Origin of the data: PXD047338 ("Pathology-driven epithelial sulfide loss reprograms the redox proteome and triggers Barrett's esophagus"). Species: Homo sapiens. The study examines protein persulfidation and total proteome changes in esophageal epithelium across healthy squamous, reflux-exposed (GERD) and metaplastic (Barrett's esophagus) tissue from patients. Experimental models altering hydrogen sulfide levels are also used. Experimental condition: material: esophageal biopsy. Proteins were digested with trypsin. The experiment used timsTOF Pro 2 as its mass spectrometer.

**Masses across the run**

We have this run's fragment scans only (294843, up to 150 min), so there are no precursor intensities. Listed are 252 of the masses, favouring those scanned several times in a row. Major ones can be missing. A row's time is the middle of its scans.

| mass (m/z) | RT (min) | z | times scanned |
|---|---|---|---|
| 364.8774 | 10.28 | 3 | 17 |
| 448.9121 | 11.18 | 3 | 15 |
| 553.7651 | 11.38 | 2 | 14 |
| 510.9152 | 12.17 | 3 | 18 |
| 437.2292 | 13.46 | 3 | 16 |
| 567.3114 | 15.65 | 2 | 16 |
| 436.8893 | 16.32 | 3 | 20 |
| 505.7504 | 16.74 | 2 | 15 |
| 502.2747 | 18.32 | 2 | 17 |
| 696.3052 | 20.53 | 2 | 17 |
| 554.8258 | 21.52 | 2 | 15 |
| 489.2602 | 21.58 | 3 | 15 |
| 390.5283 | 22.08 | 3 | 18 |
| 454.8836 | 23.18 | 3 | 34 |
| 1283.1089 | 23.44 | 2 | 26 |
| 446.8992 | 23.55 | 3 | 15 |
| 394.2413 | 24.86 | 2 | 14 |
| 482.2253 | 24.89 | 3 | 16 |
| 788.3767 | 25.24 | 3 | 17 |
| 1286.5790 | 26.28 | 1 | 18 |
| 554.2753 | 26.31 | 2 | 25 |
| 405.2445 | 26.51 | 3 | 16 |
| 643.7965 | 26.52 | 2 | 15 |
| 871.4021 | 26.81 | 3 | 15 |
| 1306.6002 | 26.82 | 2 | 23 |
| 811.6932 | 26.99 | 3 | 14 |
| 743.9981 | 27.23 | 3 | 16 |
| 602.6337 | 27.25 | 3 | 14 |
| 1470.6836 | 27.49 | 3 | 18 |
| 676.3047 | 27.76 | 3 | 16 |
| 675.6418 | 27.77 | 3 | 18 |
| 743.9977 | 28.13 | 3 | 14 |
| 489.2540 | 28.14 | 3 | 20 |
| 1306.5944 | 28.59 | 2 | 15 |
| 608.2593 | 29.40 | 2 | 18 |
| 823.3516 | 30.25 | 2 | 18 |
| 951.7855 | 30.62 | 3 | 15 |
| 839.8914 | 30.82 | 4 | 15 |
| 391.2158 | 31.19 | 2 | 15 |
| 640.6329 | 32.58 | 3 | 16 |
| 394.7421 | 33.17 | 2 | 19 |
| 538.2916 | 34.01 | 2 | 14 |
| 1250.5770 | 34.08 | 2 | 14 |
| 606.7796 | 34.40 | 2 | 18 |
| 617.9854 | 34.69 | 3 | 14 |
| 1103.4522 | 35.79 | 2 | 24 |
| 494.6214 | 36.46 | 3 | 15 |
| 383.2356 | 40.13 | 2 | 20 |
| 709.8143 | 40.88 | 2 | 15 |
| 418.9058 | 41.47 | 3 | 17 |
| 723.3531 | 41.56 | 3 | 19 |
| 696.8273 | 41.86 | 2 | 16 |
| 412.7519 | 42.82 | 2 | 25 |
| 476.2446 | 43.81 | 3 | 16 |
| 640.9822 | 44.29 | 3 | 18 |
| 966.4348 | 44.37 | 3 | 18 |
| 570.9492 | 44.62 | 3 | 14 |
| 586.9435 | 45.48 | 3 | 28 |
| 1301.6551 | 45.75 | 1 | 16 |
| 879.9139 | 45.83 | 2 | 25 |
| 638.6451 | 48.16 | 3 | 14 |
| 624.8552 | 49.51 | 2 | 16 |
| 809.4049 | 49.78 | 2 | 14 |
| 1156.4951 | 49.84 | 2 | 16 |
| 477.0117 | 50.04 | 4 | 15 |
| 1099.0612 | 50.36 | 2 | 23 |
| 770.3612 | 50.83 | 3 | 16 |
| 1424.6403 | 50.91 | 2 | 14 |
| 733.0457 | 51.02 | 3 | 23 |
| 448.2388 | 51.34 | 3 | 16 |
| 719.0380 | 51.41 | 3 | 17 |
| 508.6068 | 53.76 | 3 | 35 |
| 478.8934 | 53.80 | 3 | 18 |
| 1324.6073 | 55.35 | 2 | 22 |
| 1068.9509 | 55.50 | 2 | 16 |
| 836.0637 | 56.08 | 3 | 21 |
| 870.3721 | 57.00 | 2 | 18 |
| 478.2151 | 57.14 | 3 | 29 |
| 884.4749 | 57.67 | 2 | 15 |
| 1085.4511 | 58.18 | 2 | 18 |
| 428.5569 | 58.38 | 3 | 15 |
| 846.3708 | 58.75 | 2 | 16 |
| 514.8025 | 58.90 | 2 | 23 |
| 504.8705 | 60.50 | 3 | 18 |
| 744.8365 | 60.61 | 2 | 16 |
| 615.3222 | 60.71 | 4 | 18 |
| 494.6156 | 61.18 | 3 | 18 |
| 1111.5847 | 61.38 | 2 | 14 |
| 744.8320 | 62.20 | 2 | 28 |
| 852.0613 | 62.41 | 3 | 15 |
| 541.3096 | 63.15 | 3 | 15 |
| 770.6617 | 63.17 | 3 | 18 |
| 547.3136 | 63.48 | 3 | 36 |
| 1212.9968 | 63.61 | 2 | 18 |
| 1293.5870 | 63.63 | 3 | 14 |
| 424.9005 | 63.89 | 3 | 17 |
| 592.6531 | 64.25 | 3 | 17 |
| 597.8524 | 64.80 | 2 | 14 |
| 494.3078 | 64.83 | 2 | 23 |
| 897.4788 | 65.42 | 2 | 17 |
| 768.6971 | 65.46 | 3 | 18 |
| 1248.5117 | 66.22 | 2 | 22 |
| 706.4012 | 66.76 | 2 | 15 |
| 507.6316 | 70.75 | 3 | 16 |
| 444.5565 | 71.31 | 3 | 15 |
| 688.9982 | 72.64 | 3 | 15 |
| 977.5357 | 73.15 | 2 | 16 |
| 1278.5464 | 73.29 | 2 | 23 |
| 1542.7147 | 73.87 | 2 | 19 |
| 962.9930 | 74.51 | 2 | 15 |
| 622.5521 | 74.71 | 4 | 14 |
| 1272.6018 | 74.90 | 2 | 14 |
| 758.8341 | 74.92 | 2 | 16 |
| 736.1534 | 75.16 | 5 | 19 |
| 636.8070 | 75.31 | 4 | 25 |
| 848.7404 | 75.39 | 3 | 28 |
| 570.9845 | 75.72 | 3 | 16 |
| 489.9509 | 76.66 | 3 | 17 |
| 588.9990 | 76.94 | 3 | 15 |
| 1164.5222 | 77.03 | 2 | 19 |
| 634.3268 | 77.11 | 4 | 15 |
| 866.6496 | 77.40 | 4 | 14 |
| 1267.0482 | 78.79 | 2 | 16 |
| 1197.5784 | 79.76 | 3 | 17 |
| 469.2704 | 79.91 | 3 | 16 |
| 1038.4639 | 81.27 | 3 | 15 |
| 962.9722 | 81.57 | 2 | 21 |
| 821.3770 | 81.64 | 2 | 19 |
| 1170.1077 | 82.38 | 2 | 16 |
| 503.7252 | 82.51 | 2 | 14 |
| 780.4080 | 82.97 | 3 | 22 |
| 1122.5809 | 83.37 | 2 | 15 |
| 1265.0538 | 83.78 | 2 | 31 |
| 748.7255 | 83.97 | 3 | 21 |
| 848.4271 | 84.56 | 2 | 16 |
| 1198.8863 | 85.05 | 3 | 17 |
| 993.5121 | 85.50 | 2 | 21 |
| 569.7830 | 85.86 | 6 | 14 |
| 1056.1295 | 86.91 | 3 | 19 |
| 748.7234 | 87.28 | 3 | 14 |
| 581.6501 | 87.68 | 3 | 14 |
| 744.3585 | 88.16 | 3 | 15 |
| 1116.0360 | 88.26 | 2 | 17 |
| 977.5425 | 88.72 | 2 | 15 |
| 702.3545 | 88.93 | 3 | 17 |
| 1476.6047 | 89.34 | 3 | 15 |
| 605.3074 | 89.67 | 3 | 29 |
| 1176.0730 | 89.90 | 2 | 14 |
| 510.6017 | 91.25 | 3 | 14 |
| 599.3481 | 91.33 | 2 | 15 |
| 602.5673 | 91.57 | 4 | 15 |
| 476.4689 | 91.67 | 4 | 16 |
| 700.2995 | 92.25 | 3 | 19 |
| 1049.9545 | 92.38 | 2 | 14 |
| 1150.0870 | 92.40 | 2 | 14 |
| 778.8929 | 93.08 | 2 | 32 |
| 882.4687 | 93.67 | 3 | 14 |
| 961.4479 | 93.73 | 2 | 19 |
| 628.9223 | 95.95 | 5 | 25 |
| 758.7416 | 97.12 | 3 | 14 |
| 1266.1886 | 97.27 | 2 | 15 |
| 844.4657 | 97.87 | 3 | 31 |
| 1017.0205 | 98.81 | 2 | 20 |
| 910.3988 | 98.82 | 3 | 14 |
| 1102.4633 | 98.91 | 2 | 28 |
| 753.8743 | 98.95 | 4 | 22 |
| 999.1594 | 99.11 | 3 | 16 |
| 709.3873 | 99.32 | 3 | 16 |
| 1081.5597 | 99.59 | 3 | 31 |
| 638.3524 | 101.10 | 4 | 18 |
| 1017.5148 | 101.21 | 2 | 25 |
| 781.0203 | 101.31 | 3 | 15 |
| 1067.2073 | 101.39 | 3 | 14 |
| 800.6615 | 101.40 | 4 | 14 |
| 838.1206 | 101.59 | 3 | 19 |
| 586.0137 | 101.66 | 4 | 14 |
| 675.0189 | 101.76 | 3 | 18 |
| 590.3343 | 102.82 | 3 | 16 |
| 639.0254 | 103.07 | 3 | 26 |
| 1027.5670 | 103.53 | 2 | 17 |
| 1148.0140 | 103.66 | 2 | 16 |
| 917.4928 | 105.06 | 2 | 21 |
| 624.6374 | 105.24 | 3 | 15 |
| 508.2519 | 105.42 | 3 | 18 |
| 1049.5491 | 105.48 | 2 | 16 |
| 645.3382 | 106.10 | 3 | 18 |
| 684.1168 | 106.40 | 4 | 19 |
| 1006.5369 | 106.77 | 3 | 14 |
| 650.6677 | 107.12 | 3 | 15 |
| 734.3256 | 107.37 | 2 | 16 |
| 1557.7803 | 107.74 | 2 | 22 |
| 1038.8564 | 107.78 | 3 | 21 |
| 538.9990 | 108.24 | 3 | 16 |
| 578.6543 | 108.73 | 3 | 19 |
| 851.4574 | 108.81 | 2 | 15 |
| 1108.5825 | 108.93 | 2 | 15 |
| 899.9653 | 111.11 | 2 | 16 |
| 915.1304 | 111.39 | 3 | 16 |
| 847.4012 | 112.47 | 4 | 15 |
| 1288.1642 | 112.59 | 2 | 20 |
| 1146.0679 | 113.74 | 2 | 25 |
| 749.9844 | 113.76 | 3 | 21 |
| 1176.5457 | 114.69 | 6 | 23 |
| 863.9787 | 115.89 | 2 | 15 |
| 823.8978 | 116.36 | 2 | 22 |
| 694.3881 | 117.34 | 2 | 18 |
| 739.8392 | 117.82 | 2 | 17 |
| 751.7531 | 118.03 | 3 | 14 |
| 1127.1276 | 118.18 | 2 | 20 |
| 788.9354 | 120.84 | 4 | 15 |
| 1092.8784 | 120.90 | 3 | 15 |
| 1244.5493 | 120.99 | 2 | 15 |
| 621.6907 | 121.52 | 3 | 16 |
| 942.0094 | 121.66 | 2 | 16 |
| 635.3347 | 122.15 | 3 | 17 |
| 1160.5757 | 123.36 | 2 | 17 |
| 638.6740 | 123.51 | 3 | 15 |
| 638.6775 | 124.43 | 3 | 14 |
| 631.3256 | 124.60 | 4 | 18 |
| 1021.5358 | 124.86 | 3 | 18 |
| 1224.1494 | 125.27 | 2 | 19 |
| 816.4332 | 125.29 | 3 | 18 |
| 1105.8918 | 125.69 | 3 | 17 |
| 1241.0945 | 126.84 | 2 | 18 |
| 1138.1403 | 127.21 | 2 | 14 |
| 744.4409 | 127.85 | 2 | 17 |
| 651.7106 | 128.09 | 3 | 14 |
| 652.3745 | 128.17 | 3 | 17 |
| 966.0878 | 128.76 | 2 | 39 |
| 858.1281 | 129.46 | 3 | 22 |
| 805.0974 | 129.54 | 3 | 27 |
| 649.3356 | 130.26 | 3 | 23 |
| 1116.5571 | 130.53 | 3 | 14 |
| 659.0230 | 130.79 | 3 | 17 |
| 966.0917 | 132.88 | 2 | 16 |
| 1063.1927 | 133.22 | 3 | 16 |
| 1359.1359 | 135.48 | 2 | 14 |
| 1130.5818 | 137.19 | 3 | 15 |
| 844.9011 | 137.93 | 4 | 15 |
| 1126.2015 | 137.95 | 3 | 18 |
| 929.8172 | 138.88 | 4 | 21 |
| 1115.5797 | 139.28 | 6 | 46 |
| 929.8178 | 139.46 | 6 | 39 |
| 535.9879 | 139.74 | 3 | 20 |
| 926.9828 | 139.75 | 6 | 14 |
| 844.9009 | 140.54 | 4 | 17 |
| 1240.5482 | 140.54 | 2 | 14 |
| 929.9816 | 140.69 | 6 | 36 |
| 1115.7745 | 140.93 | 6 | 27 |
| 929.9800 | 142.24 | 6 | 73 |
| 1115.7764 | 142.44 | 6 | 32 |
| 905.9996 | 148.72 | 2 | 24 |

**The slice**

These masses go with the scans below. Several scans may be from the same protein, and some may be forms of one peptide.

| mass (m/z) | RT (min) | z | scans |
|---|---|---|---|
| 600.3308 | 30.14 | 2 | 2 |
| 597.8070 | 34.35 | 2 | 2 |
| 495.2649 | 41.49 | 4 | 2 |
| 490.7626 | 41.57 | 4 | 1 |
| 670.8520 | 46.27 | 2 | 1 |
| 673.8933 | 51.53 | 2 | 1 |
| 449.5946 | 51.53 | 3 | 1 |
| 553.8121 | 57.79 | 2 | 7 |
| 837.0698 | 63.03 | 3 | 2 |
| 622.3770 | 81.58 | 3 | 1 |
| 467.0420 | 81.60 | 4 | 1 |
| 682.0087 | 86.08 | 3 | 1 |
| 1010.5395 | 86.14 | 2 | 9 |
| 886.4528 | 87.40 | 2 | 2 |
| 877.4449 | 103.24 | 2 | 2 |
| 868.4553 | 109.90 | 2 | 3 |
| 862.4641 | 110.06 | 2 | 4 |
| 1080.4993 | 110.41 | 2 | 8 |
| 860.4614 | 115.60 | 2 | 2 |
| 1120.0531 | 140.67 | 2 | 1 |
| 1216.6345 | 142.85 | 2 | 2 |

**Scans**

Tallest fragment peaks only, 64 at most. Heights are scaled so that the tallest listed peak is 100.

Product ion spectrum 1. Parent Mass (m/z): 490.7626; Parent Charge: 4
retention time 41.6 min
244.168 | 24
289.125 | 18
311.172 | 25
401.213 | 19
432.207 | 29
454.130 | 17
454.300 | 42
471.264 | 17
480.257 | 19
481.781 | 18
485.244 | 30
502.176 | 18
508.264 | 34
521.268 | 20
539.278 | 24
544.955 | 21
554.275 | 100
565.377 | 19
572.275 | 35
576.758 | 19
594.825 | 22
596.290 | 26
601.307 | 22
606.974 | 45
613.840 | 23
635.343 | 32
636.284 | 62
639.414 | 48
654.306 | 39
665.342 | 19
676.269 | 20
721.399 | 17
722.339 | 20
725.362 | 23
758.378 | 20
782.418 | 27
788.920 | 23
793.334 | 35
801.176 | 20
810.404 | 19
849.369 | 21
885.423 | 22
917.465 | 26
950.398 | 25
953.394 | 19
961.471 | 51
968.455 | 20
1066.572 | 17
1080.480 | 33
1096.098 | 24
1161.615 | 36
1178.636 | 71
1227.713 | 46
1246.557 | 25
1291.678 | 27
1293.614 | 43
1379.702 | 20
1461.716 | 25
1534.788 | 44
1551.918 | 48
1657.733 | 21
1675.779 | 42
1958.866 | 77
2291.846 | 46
Annotated peaks: 1178.636 y10, 639.414 y6, 454.300 y4, 654.306 b7, 1161.615 y10-NH3, 782.418 b8, 311.172 b4, 244.168 y2, 539.278 b6, 521.268 b6-H2O, 565.377 y5-NH3, 481.781 y8^2+
Candidates: {"GIT[Dehydrated]GVEDKESWHGKPLPK": "15%", "GITGVE[Dehydrated]DKESWHGKPLPK": "10%", "GITGVED[Dehydrated]KESWHGKPLPK": "10%"}
The fragments leave the site open.
From: Transketolase (TKT, P29401), if the peptide is right

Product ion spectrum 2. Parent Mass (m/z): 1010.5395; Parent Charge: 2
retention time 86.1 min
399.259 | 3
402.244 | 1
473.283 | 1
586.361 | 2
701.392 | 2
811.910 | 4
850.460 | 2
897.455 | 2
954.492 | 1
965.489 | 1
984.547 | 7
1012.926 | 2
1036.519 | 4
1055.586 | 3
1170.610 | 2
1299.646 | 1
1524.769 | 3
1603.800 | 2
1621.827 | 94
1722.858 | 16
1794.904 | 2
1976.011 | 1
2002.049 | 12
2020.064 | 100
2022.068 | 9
Annotated peaks: 2020.064 p, 1621.827 y15, 1722.858 y16, 984.547 y9, 1036.519 b10, 399.259 b4, 1524.769 y14, 1055.586 y10, 1170.610 y11, 897.455 y17^2+, 701.392 y6, 586.361 y5, 1603.800 y15-H2O, 850.460 b8, 1299.646 y12, 473.283 y4, 965.489 b9, 402.244 y3
Candidates: {"ILATPPQEDAPSVDIANIR": "99%"}
From: Transketolase (TKT, P29401)

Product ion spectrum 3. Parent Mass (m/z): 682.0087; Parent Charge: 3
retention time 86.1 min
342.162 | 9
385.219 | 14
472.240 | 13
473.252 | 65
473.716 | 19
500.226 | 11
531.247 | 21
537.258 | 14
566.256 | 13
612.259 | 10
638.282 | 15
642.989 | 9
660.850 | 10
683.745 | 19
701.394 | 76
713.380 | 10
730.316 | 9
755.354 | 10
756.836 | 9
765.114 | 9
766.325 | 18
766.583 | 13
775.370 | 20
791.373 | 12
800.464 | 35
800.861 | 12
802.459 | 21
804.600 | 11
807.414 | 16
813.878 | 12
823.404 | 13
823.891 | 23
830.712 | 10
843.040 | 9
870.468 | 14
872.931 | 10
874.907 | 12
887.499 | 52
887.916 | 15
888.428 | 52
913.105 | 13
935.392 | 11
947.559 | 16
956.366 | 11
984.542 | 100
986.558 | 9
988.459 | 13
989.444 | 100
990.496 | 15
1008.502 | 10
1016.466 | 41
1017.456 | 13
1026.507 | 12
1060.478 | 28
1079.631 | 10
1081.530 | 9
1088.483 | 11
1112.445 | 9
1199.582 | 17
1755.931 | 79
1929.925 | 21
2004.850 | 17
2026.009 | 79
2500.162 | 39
Annotated peaks: 989.444 b9, 984.542 y9, 701.394 y6, 887.499 y8, 800.464 y7, 1060.478 b10, 385.219 y3-NH3, 870.468 y8-NH3, 823.404 y15^2+
Candidates: {"ILATPPQEDAPSVDIANIR, carrying an aluminium ion in place of three protons (+23.958 Da) at an undetermined site": "40%"}
From: Transketolase (TKT, P29401), if the peptide is right

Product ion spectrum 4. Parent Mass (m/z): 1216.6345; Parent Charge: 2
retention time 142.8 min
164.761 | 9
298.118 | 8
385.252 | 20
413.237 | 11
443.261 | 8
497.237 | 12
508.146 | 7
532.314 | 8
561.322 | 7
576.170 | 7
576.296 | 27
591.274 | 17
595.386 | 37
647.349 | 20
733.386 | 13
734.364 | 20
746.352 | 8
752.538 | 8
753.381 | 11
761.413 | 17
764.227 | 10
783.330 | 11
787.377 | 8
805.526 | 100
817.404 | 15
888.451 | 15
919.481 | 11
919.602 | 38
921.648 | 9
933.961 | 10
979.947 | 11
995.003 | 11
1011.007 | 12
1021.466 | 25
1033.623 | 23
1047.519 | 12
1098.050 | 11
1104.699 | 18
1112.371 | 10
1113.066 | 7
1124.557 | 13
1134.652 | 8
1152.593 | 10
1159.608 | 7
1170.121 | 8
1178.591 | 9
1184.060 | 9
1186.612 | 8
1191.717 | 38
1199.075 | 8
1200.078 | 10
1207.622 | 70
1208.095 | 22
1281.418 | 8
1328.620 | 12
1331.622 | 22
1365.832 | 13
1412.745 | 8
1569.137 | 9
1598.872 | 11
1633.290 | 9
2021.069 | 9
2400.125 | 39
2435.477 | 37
Annotated peaks: 805.526 y7, 1207.622 p-H2O^2+, 1191.717 y11, 595.386 y5, 576.296 b5, 1021.466 b10, 1033.623 y9, 1208.095 p-NH3^2+, 734.364 b7, 647.349 b6, 385.252 y3, 1104.699 y10, 888.451 b9-H2O, 817.404 b8-H2O, 1328.620 b13, 413.237 b4
Candidates: {"DLIAYASTADGYSADLPLPLPIR": "99%"}
From: Desmocollin-3 (DSC3, Q14574), a common contaminant

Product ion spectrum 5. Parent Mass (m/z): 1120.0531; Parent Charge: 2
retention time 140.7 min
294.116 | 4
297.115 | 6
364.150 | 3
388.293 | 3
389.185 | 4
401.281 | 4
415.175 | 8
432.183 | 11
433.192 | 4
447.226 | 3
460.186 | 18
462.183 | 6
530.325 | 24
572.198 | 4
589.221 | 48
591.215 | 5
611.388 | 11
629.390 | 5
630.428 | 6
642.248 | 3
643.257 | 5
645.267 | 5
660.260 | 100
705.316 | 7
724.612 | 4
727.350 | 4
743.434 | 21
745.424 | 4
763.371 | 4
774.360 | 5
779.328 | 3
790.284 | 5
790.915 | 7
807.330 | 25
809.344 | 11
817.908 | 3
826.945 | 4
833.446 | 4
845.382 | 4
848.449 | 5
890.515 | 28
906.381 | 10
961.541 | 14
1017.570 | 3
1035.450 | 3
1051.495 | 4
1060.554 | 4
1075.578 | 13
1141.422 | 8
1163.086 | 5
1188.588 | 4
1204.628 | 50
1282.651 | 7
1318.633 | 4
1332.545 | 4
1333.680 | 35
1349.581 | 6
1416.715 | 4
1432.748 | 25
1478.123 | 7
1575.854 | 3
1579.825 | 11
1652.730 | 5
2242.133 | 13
Annotated peaks: 660.260 b6, 1204.628 y10, 589.221 b5, 1333.680 y11, 890.515 y7, 1432.748 y12, 807.330 b7, 530.325 y4, 743.434 y6, 460.186 b4, 961.541 y8, 1075.578 y9, 1579.825 y13, 611.388 y5-H2O, 432.183 a4, 1349.581 b12, 297.115 b3, 629.390 y5, 572.198 b5-NH3, 1332.545 b12-NH3, 401.281 y3, 779.328 a7, 1035.450 b9, 364.150 int(AYE), 642.248 b6-H2O
Candidates: {"[Gln->pyro-Glu]-QNAYEAFVEENAFNVEILR": "90%"}
From: Desmocollin-3 (DSC3, Q14574), a common contaminant

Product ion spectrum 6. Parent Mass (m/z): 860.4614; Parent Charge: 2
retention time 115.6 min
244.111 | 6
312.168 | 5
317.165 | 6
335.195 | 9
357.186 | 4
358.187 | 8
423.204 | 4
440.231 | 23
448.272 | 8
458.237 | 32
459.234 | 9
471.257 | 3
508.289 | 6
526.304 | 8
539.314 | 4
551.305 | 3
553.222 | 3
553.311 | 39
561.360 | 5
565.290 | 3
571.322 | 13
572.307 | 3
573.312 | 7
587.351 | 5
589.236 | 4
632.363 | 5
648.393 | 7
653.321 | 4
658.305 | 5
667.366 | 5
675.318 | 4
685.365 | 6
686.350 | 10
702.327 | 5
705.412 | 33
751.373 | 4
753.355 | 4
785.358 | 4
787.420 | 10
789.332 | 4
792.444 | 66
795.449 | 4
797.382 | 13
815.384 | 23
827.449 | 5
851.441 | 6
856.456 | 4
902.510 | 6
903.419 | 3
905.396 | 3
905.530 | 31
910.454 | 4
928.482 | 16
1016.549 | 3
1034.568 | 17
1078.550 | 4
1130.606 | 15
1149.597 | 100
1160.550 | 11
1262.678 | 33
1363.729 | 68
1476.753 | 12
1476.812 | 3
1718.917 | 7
Annotated peaks: 1149.597 y11, 1363.729 y13, 792.444 y8, 553.311 b5-H2O, 705.412 y7, 1262.678 y12, 458.237 b4, 905.530 y9, 815.384 b7, 440.231 b4-H2O, 1034.568 y10, 928.482 b8, 797.382 b7-H2O, 571.322 b5, 686.350 b6, 335.195 y3, 448.272 y4, 648.393 y6, 244.111 b2, 561.360 y5, 910.454 b8-H2O, 357.186 b3, 1476.812 y14, 1016.549 y10-H2O
Candidates: {"GWITIDEISGSIITSK": "99%"}
From: Desmocollin-3 (DSC3, Q14574), a common contaminant

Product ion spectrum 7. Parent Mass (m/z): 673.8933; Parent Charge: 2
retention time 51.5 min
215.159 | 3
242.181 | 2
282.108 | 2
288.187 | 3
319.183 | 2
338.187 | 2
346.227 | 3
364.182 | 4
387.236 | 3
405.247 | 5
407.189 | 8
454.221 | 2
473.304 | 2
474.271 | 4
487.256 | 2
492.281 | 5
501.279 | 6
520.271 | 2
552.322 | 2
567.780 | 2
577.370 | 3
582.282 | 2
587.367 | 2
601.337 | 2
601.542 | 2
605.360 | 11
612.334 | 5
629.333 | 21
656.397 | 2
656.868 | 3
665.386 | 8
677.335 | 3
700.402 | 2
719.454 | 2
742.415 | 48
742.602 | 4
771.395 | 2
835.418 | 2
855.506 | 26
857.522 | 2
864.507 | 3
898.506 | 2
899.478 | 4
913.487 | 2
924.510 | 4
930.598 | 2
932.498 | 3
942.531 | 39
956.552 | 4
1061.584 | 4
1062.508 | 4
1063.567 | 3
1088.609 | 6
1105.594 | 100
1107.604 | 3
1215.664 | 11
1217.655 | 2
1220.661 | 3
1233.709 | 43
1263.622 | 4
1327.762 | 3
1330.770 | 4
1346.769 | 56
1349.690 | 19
Annotated peaks: 1105.594 y9, 1346.769 p, 742.415 y6, 1233.709 y10, 942.531 y8, 855.506 y7, 629.333 y5, 1215.664 y10-H2O, 605.360 b5, 665.386 p-NH3^2+, 501.279 y4, 405.247 b3, 492.281 b4, 474.271 b4-H2O, 924.510 y8-H2O, 956.552 b8-H2O, 364.182 int(YSI), 387.236 b3-H2O, 577.370 a5, 242.181 b2
Candidates: {"LKYSILQQTPR": "99%"}
From: Desmocollin-3 (DSC3, Q14574), a common contaminant

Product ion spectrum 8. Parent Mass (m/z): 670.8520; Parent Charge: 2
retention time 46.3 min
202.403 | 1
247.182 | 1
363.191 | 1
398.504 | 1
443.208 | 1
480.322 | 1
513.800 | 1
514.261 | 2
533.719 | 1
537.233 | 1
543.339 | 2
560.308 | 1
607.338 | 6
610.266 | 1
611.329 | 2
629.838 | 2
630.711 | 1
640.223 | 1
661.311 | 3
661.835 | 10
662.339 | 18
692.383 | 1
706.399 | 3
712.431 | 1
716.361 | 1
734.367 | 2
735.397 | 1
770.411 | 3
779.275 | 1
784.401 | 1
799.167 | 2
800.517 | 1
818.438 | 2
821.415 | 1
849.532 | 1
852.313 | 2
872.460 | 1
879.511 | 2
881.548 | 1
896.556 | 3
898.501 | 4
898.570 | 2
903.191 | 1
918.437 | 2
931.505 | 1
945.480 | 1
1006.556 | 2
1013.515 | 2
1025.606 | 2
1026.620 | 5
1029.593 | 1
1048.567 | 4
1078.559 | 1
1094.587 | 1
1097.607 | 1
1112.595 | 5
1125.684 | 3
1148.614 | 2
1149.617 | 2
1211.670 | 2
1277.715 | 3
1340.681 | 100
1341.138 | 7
Annotated peaks: 662.339 p-NH3^2+, 607.338 y5, 1112.595 y9, 898.501 y7, 770.411 y6, 734.367 b6, 1211.670 y10, 1013.515 y8, 1094.587 y9-H2O, 716.361 b6-H2O, 443.208 b4, 821.415 b7
Candidates: {"EVVDKYSLIM[Oxidation]K": "99%"}
From: Desmocollin-3 (DSC3, Q14574), a common contaminant

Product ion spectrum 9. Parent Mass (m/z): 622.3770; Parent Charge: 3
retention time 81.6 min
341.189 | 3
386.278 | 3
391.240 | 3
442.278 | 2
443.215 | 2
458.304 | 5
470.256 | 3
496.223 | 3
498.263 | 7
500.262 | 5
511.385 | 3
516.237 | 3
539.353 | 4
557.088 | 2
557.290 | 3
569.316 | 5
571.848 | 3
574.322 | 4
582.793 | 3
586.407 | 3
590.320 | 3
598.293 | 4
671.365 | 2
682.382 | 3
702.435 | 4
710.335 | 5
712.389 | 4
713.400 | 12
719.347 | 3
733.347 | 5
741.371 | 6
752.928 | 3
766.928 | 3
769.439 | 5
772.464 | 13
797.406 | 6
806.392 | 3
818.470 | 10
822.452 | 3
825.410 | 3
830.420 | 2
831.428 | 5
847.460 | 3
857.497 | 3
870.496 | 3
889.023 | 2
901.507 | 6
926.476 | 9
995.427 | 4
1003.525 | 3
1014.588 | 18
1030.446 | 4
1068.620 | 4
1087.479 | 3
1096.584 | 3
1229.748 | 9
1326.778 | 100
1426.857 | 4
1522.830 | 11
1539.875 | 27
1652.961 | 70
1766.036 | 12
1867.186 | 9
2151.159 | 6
Annotated peaks: 1326.778 y12, 1652.961 y15, 1539.875 y14, 1014.588 y9, 772.464 y7, 1766.036 y16, 818.470 y15-NH3^2+, 901.507 y8, 458.304 y4, 539.353 b5, 571.848 y10^2+, 586.407 y5
Candidates: {"VILNVPSKLEADKIIGR": "99%"}
From: Desmocollin-3 (DSC3, Q14574), a common contaminant

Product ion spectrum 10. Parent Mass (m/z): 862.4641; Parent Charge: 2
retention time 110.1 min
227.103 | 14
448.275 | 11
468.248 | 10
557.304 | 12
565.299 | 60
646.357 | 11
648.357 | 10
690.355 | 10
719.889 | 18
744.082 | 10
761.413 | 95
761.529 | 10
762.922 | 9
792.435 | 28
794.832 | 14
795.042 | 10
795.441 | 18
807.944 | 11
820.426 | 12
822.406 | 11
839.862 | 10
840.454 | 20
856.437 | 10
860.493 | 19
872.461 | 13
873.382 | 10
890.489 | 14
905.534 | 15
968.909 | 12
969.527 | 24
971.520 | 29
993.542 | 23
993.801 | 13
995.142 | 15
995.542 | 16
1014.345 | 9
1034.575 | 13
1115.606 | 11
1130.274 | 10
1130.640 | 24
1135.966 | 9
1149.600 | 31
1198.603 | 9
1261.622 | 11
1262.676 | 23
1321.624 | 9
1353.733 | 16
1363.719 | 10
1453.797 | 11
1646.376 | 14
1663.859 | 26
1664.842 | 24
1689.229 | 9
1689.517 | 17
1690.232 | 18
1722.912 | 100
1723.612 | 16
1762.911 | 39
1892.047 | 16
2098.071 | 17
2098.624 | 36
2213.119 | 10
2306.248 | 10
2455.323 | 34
Annotated peaks: 1149.600 y11, 792.435 y8, 1262.676 y12, 905.534 y9, 1034.575 y10, 557.304 b5-H2O, 448.275 y4, 690.355 b6, 1363.719 y13
Candidates: {"GW[Trp->Kynurenin]ITIDEISGSIITSK": "40%"}
From: Desmocollin-3 (DSC3, Q14574), a common contaminant, if the peptide is right

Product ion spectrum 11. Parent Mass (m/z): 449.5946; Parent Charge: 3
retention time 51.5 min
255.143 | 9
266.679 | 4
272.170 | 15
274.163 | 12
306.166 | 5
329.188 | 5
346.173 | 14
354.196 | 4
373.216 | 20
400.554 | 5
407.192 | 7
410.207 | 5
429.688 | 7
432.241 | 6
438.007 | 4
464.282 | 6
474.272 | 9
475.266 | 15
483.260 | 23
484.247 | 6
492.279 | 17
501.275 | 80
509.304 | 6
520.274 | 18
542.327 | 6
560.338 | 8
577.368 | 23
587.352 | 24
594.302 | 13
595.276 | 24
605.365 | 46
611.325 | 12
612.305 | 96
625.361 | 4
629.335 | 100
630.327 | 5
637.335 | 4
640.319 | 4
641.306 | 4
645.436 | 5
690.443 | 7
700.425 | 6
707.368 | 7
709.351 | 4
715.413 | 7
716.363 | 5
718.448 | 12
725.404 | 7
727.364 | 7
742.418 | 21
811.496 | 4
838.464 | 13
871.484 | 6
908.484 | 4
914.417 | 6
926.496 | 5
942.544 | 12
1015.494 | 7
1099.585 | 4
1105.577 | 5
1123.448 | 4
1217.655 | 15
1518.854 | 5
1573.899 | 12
Same neutral mass as scan 7, in a different charge state and at about the same time. Recurring here: that scan's b4, b5, y4, y5, y6 and y8.
Annotated peaks: 629.335 y5, 612.305 y5-NH3, 501.275 y4, 605.365 b5, 587.352 b5-H2O, 483.260 y4-H2O, 577.368 a5, 742.418 y6, 373.216 y3, 492.279 b4, 272.170 y2, 838.464 y7-NH3, 611.325 y5-H2O, 942.544 y8, 718.448 b6, 474.272 b4-H2O, 255.143 y2-NH3, 464.282 a4, 484.247 y4-NH3, 306.166 y5-H2O^2+
Candidates: {"LKYSILQQTPR": "99%"}
From: Desmocollin-3 (DSC3, Q14574), a common contaminant

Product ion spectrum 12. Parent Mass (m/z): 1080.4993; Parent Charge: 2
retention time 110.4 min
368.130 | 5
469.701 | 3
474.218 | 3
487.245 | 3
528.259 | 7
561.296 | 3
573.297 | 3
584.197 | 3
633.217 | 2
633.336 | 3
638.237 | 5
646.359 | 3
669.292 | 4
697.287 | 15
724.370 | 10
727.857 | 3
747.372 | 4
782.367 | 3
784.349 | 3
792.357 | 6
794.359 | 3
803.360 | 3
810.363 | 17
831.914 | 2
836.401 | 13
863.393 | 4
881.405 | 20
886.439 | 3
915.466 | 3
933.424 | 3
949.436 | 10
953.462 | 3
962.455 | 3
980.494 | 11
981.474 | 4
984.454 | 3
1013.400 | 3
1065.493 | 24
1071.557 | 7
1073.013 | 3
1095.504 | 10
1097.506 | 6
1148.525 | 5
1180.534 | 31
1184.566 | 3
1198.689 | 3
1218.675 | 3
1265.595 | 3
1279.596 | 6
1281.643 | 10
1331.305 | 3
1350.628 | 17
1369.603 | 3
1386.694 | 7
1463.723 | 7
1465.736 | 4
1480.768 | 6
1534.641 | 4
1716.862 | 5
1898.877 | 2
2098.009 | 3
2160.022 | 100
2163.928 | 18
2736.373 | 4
Annotated peaks: 1180.534 y11, 1065.493 y10, 881.405 b8, 1350.628 y13, 810.363 b7, 697.287 b6, 980.494 b9, 949.436 b18^2+, 724.370 y7, 1095.504 b10, 1463.723 y14, 528.259 y5, 1279.596 y12, 792.357 b7-H2O, 368.130 b3, 669.292 a6, 863.393 b8-H2O, 962.455 b9-H2O, 584.197 b5
Candidates: {"M[Oxidation]GYTDILAVDPDEPVHGAPF": "99%"}
From: Desmocollin-3 (DSC3, Q14574), a common contaminant

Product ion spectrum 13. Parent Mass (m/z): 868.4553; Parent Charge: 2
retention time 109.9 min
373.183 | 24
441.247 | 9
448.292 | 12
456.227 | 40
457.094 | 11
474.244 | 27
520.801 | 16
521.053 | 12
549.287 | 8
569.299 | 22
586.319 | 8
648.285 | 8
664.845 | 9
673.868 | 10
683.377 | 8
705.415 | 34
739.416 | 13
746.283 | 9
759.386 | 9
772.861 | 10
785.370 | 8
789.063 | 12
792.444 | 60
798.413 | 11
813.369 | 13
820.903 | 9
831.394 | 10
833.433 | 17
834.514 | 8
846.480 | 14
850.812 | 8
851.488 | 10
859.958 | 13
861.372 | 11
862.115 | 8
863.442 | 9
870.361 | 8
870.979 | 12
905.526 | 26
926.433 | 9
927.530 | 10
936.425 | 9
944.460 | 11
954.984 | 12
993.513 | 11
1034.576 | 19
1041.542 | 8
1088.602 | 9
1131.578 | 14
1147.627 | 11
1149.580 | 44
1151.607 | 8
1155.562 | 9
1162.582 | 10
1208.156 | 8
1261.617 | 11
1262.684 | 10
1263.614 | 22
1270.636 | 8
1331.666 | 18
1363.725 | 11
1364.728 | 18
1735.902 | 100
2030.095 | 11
Annotated peaks: 1735.902 p, 792.444 y8, 1149.580 y11, 456.227 b4-H2O, 705.415 y7, 474.244 b4, 905.526 y9, 373.183 b3, 569.299 b5-H2O, 1034.576 y10, 1364.728 y13 M+1, 1131.578 y11-H2O, 813.369 b7-H2O, 859.958 p-NH3^2+, 1363.725 y13, 944.460 b8, 1262.684 y12, 673.868 y13-NH3^2+, 831.394 b7, 1270.636 b12-H2O
Candidates: {"GW[Oxidation]ITIDEISGSIITSK": "40%"}
From: Desmocollin-3 (DSC3, Q14574), a common contaminant, if the peptide is right

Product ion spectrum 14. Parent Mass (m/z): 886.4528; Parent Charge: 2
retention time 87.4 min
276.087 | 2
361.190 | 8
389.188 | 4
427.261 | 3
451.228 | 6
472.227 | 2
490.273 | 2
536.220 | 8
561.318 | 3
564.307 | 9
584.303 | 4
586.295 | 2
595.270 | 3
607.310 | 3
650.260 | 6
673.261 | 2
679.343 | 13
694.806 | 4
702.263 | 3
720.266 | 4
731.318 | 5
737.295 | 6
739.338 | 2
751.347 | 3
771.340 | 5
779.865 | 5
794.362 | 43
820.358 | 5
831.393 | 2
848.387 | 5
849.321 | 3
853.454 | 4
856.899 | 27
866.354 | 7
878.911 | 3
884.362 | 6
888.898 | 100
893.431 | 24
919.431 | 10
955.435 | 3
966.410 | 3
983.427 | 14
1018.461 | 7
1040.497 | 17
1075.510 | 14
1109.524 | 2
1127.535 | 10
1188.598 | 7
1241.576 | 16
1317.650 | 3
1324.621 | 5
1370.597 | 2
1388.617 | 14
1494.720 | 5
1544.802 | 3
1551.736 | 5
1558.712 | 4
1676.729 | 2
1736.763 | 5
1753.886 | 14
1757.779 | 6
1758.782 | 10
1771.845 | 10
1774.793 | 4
Annotated peaks: 1075.510 y10, 919.431 y8, 1188.598 y11, 584.303 b5, 1317.650 y12, 561.318 y5, 586.295 y11-NH3^2+, 490.273 y4
Candidates: {"QVNLEIGVNN[Deamidated]EAPFAR": "30%", "QVNLEIGVN[Deamidated]NEAPFAR": "25%"}
The fragments leave the site open.
From: Desmocollin-3 (DSC3, Q14574), a common contaminant, if the peptide is right

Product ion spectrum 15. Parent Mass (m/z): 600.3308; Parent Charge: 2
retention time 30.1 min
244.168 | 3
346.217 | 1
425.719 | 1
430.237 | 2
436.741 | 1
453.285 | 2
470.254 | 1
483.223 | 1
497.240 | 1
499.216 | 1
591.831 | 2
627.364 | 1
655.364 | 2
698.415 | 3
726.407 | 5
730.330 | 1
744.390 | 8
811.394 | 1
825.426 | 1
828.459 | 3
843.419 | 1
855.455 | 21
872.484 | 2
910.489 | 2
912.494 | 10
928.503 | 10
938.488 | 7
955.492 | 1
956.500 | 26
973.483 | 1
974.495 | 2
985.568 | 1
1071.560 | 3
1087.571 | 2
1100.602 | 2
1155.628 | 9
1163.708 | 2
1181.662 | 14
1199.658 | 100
Annotated peaks: 1199.658 p, 956.500 b8, 855.455 b7, 928.503 a8, 938.488 b8-H2O, 726.407 b6, 698.415 a6, 244.168 y2, 591.831 p-NH3^2+, 955.492 y8-H2O, 973.483 y8
Candidates: {"ILDREVETPK": "90%"}
From: Desmocollin-3 (DSC3, Q14574), a common contaminant

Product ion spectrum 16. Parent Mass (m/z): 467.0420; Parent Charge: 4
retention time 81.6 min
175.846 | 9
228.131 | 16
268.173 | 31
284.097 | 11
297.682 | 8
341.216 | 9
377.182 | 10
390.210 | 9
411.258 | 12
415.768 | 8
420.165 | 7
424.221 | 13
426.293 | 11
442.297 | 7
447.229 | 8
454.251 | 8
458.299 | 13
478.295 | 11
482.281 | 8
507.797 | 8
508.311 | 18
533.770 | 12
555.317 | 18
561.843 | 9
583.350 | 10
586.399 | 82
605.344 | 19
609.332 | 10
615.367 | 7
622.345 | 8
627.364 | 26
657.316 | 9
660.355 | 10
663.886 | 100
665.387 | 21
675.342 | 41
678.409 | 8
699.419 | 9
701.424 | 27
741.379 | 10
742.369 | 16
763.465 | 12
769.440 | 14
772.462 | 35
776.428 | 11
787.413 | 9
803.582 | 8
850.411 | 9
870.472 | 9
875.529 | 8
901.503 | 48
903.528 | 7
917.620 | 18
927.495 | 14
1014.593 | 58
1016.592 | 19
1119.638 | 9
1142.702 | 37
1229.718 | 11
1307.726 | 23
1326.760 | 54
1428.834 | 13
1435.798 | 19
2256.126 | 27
Same neutral mass as scan 9, in a different charge state and at about the same time. The peaks in common include that scan's y4, y5, y7, y8, y9 and y12.
Annotated peaks: 663.886 y12^2+, 586.399 y5, 1014.593 y9, 1326.760 y12, 901.503 y8, 772.462 y7, 701.424 y6, 228.131 int(LN), 458.299 y4, 1229.718 y11, 341.216 int(ILN), 507.797 y9^2+, 615.367 y11^2+
Candidates: {"VILNVPSKLEADKIIGR": "90%"}
From: Desmocollin-3 (DSC3, Q14574), a common contaminant

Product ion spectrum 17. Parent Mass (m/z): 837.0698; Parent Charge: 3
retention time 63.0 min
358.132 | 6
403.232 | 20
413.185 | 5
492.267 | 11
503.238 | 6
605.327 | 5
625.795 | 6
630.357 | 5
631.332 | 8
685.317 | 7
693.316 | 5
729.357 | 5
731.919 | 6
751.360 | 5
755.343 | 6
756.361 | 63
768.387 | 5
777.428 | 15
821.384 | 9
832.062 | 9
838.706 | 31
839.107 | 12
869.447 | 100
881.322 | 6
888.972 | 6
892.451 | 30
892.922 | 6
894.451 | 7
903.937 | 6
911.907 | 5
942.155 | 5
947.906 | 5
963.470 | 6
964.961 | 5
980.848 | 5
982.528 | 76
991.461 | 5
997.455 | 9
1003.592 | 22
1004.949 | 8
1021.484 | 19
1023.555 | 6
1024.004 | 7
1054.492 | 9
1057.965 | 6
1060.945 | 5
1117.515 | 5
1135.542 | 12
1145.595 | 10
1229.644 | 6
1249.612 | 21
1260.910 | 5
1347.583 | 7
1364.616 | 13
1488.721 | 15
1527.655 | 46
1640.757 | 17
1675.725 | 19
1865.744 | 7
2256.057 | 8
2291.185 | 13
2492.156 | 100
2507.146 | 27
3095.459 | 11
Annotated peaks: 869.447 b8, 982.528 b9, 756.361 b7, 1527.655 y13, 892.451 y8, 403.232 y4, 1021.484 y9, 1640.757 y14, 777.428 y7, 1488.721 b13, 1364.616 y12, 1135.542 y10, 1145.595 b10, 685.317 b6, 1347.583 y12-NH3, 755.343 y13-H2O^2+, 903.937 y16-H2O^2+, 630.357 y6, 1117.515 y10-H2O
Candidates: {"TSRPENAIIYN[Deamidated]NNEDFQVGQAK": "45%", "TSRPENAIIYNN[Deamidated]NEDFQVGQAK": "45%"}
The fragments leave the site open.
From: Transketolase (TKT, P29401)

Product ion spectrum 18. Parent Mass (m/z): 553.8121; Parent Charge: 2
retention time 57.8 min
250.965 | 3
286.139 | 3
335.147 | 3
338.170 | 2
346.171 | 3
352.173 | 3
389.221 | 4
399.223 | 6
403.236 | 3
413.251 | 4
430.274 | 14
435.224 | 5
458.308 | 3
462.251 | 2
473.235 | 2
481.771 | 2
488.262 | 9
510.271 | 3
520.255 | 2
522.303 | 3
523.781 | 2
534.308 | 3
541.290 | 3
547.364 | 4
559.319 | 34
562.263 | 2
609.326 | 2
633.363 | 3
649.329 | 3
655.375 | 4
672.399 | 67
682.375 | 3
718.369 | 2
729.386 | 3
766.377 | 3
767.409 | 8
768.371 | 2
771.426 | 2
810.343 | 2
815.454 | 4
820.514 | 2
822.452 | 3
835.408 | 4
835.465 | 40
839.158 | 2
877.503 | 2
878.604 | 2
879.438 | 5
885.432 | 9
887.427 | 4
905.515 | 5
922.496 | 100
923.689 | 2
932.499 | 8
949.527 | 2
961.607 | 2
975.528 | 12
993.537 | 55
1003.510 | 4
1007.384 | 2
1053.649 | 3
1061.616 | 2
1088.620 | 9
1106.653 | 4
Annotated peaks: -
Candidates: not identified

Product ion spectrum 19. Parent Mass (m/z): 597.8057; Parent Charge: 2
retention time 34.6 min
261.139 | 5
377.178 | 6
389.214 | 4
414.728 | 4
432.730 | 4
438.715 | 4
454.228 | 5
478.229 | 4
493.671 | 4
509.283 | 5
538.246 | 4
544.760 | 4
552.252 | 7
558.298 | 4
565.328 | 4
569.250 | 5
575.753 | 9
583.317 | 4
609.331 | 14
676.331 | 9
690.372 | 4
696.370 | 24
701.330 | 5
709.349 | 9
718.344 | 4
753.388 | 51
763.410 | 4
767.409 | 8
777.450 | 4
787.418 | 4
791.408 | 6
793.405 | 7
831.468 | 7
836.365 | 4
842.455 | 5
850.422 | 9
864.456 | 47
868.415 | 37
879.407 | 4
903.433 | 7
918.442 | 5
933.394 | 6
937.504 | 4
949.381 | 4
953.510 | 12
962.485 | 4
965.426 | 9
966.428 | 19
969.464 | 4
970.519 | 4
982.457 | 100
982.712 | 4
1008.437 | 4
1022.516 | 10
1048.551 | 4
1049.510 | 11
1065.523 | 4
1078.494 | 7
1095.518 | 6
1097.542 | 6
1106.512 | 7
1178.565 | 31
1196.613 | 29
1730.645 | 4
Annotated peaks: 982.457 y9, 753.388 y7, 868.415 y8, 696.370 y6, 609.331 y5, 965.426 y9-NH3, 569.250 b6-NH3
Candidates: {"VLNDGSVYTAR": "99%"}
From: Desmocollin-3 (DSC3, Q14574), a common contaminant

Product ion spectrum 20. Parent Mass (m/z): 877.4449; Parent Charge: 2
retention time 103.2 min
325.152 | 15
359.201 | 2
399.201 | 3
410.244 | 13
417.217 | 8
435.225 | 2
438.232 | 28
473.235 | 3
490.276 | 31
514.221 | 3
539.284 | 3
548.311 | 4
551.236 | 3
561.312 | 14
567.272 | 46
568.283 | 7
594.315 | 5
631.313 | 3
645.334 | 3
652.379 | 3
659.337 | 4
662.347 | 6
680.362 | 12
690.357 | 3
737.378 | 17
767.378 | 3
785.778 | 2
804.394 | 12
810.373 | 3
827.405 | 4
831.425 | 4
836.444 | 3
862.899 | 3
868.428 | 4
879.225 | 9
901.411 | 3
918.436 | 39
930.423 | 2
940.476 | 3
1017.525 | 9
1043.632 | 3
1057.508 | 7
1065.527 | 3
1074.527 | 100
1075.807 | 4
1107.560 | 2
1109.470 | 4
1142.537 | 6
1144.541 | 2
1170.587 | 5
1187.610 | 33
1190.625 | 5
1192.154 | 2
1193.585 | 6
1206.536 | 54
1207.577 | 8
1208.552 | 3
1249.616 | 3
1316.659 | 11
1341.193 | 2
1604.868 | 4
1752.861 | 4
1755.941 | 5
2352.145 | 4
Annotated peaks: 1074.527 y10, 567.272 b5, 918.436 y8, 1187.610 y11, 490.276 y4, 438.232 b4, 737.378 b7, 325.152 b3, 561.312 y5, 804.394 y7, 680.362 b6, 1316.659 y12, 1017.525 y9, 1057.508 y10-NH3, 662.347 b6-H2O, 1193.585 b11, 1170.587 y11-NH3, 594.315 y11^2+, 868.428 p-H2O^2+, 836.444 b8, 901.411 y8-NH3, 690.357 y6, 539.284 a5
Candidates: {"[Gln->pyro-Glu]-QVNLEIGVNNEAPFAR": "99%"}
From: Desmocollin-3 (DSC3, Q14574), a common contaminant

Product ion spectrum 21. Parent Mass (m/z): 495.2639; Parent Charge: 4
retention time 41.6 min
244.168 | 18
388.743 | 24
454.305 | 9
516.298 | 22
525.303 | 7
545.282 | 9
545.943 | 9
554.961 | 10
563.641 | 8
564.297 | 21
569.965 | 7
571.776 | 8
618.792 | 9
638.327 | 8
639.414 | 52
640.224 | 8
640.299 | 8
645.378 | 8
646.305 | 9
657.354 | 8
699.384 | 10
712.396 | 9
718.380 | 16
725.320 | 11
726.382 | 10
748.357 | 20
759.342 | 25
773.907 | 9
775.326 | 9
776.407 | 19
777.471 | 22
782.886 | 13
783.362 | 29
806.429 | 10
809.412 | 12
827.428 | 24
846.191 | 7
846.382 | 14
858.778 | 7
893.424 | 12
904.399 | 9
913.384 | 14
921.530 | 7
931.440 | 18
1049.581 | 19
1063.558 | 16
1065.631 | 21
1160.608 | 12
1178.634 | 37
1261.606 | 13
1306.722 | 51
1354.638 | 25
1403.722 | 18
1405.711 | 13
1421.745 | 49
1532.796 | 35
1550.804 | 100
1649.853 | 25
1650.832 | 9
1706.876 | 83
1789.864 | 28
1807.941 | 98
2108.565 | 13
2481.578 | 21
Annotated peaks: 1550.804 y13, 1807.941 y16, 1706.876 y15, 639.414 y6, 1306.722 y11, 1421.745 y12, 1178.634 y10, 1532.796 y13-H2O, 1649.853 y14, 388.743 y7^2+, 516.298 y9-H2O^2+, 1049.581 y9, 1403.722 y12-H2O, 244.168 y2, 1160.608 y10-H2O, 454.305 y4, 525.303 y9^2+
Candidates: {"GITGVEDKESWHGKPLPK": "99%"}
From: Transketolase (TKT, P29401)

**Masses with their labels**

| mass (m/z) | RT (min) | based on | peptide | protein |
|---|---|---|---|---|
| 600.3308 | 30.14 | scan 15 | ILDREVETPK | DSC3, a contaminant |
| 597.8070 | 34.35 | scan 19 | VLNDGSVYTAR | DSC3, a contaminant |
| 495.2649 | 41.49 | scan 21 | GITGVEDKESWHGKPLPK | TKT |
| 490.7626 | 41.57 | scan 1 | GIT[Dehydrated]GVEDKESWHGKPLPK (only a guess) | TKT, if the peptide is right |
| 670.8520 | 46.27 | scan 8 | EVVDKYSLIM[Oxidation]K | DSC3, a contaminant |
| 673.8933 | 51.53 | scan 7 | LKYSILQQTPR | DSC3, a contaminant |
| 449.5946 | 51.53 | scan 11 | LKYSILQQTPR | DSC3, a contaminant |
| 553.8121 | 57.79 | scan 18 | unlabelled | - |
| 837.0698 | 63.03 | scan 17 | TSRPENAIIYN[Deamidated]NNEDFQVGQAK (site uncertain) | TKT |
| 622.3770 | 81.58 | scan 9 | VILNVPSKLEADKIIGR | DSC3, a contaminant |
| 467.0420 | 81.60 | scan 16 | VILNVPSKLEADKIIGR | DSC3, a contaminant |
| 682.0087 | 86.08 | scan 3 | ILATPPQEDAPSVDIANIR and an aluminium ion in place of three protons (+23.958 Da), position not fixed by the fragments (only a guess) | TKT, if the peptide is right |
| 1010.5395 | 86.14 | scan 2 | ILATPPQEDAPSVDIANIR | TKT |
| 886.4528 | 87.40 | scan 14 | QVNLEIGVNN[Deamidated]EAPFAR (only a guess) | DSC3, a contaminant, if the peptide is right |
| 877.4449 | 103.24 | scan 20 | [Gln->pyro-Glu]-QVNLEIGVNNEAPFAR | DSC3, a contaminant |
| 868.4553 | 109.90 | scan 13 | GW[Oxidation]ITIDEISGSIITSK (only a guess) | DSC3, a contaminant, if the peptide is right |
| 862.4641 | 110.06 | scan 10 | GW[Trp->Kynurenin]ITIDEISGSIITSK (only a guess) | DSC3, a contaminant, if the peptide is right |
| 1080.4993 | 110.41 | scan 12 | M[Oxidation]GYTDILAVDPDEPVHGAPF | DSC3, a contaminant |
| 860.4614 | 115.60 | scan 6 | GWITIDEISGSIITSK | DSC3, a contaminant |
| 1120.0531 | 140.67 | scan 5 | [Gln->pyro-Glu]-QNAYEAFVEENAFNVEILR | DSC3, a contaminant |
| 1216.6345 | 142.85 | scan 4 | DLIAYASTADGYSADLPLPLPIR | DSC3, a contaminant |

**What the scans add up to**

- Scans 2, 17 and 21: 3 peptides of Transketolase (TKT, P29401). These scans cover residues 247-264, 284-302 and 472-493 of its 623 residues. Scans 1 and 3 may belong here too.
- Scans 4, 5, 6, 7, 8, 9, 11, 12, 15, 16, 19 and 20: 10 peptides of Desmocollin-3 (DSC3, Q14574), a common contaminant. These scans cover residues 35-51, 73-83, 210-232, 280-290, 314-324, 357-375, 430-445, 516-541 and 589-608 of its 896 residues. Scans 10, 13 and 14 may belong here too.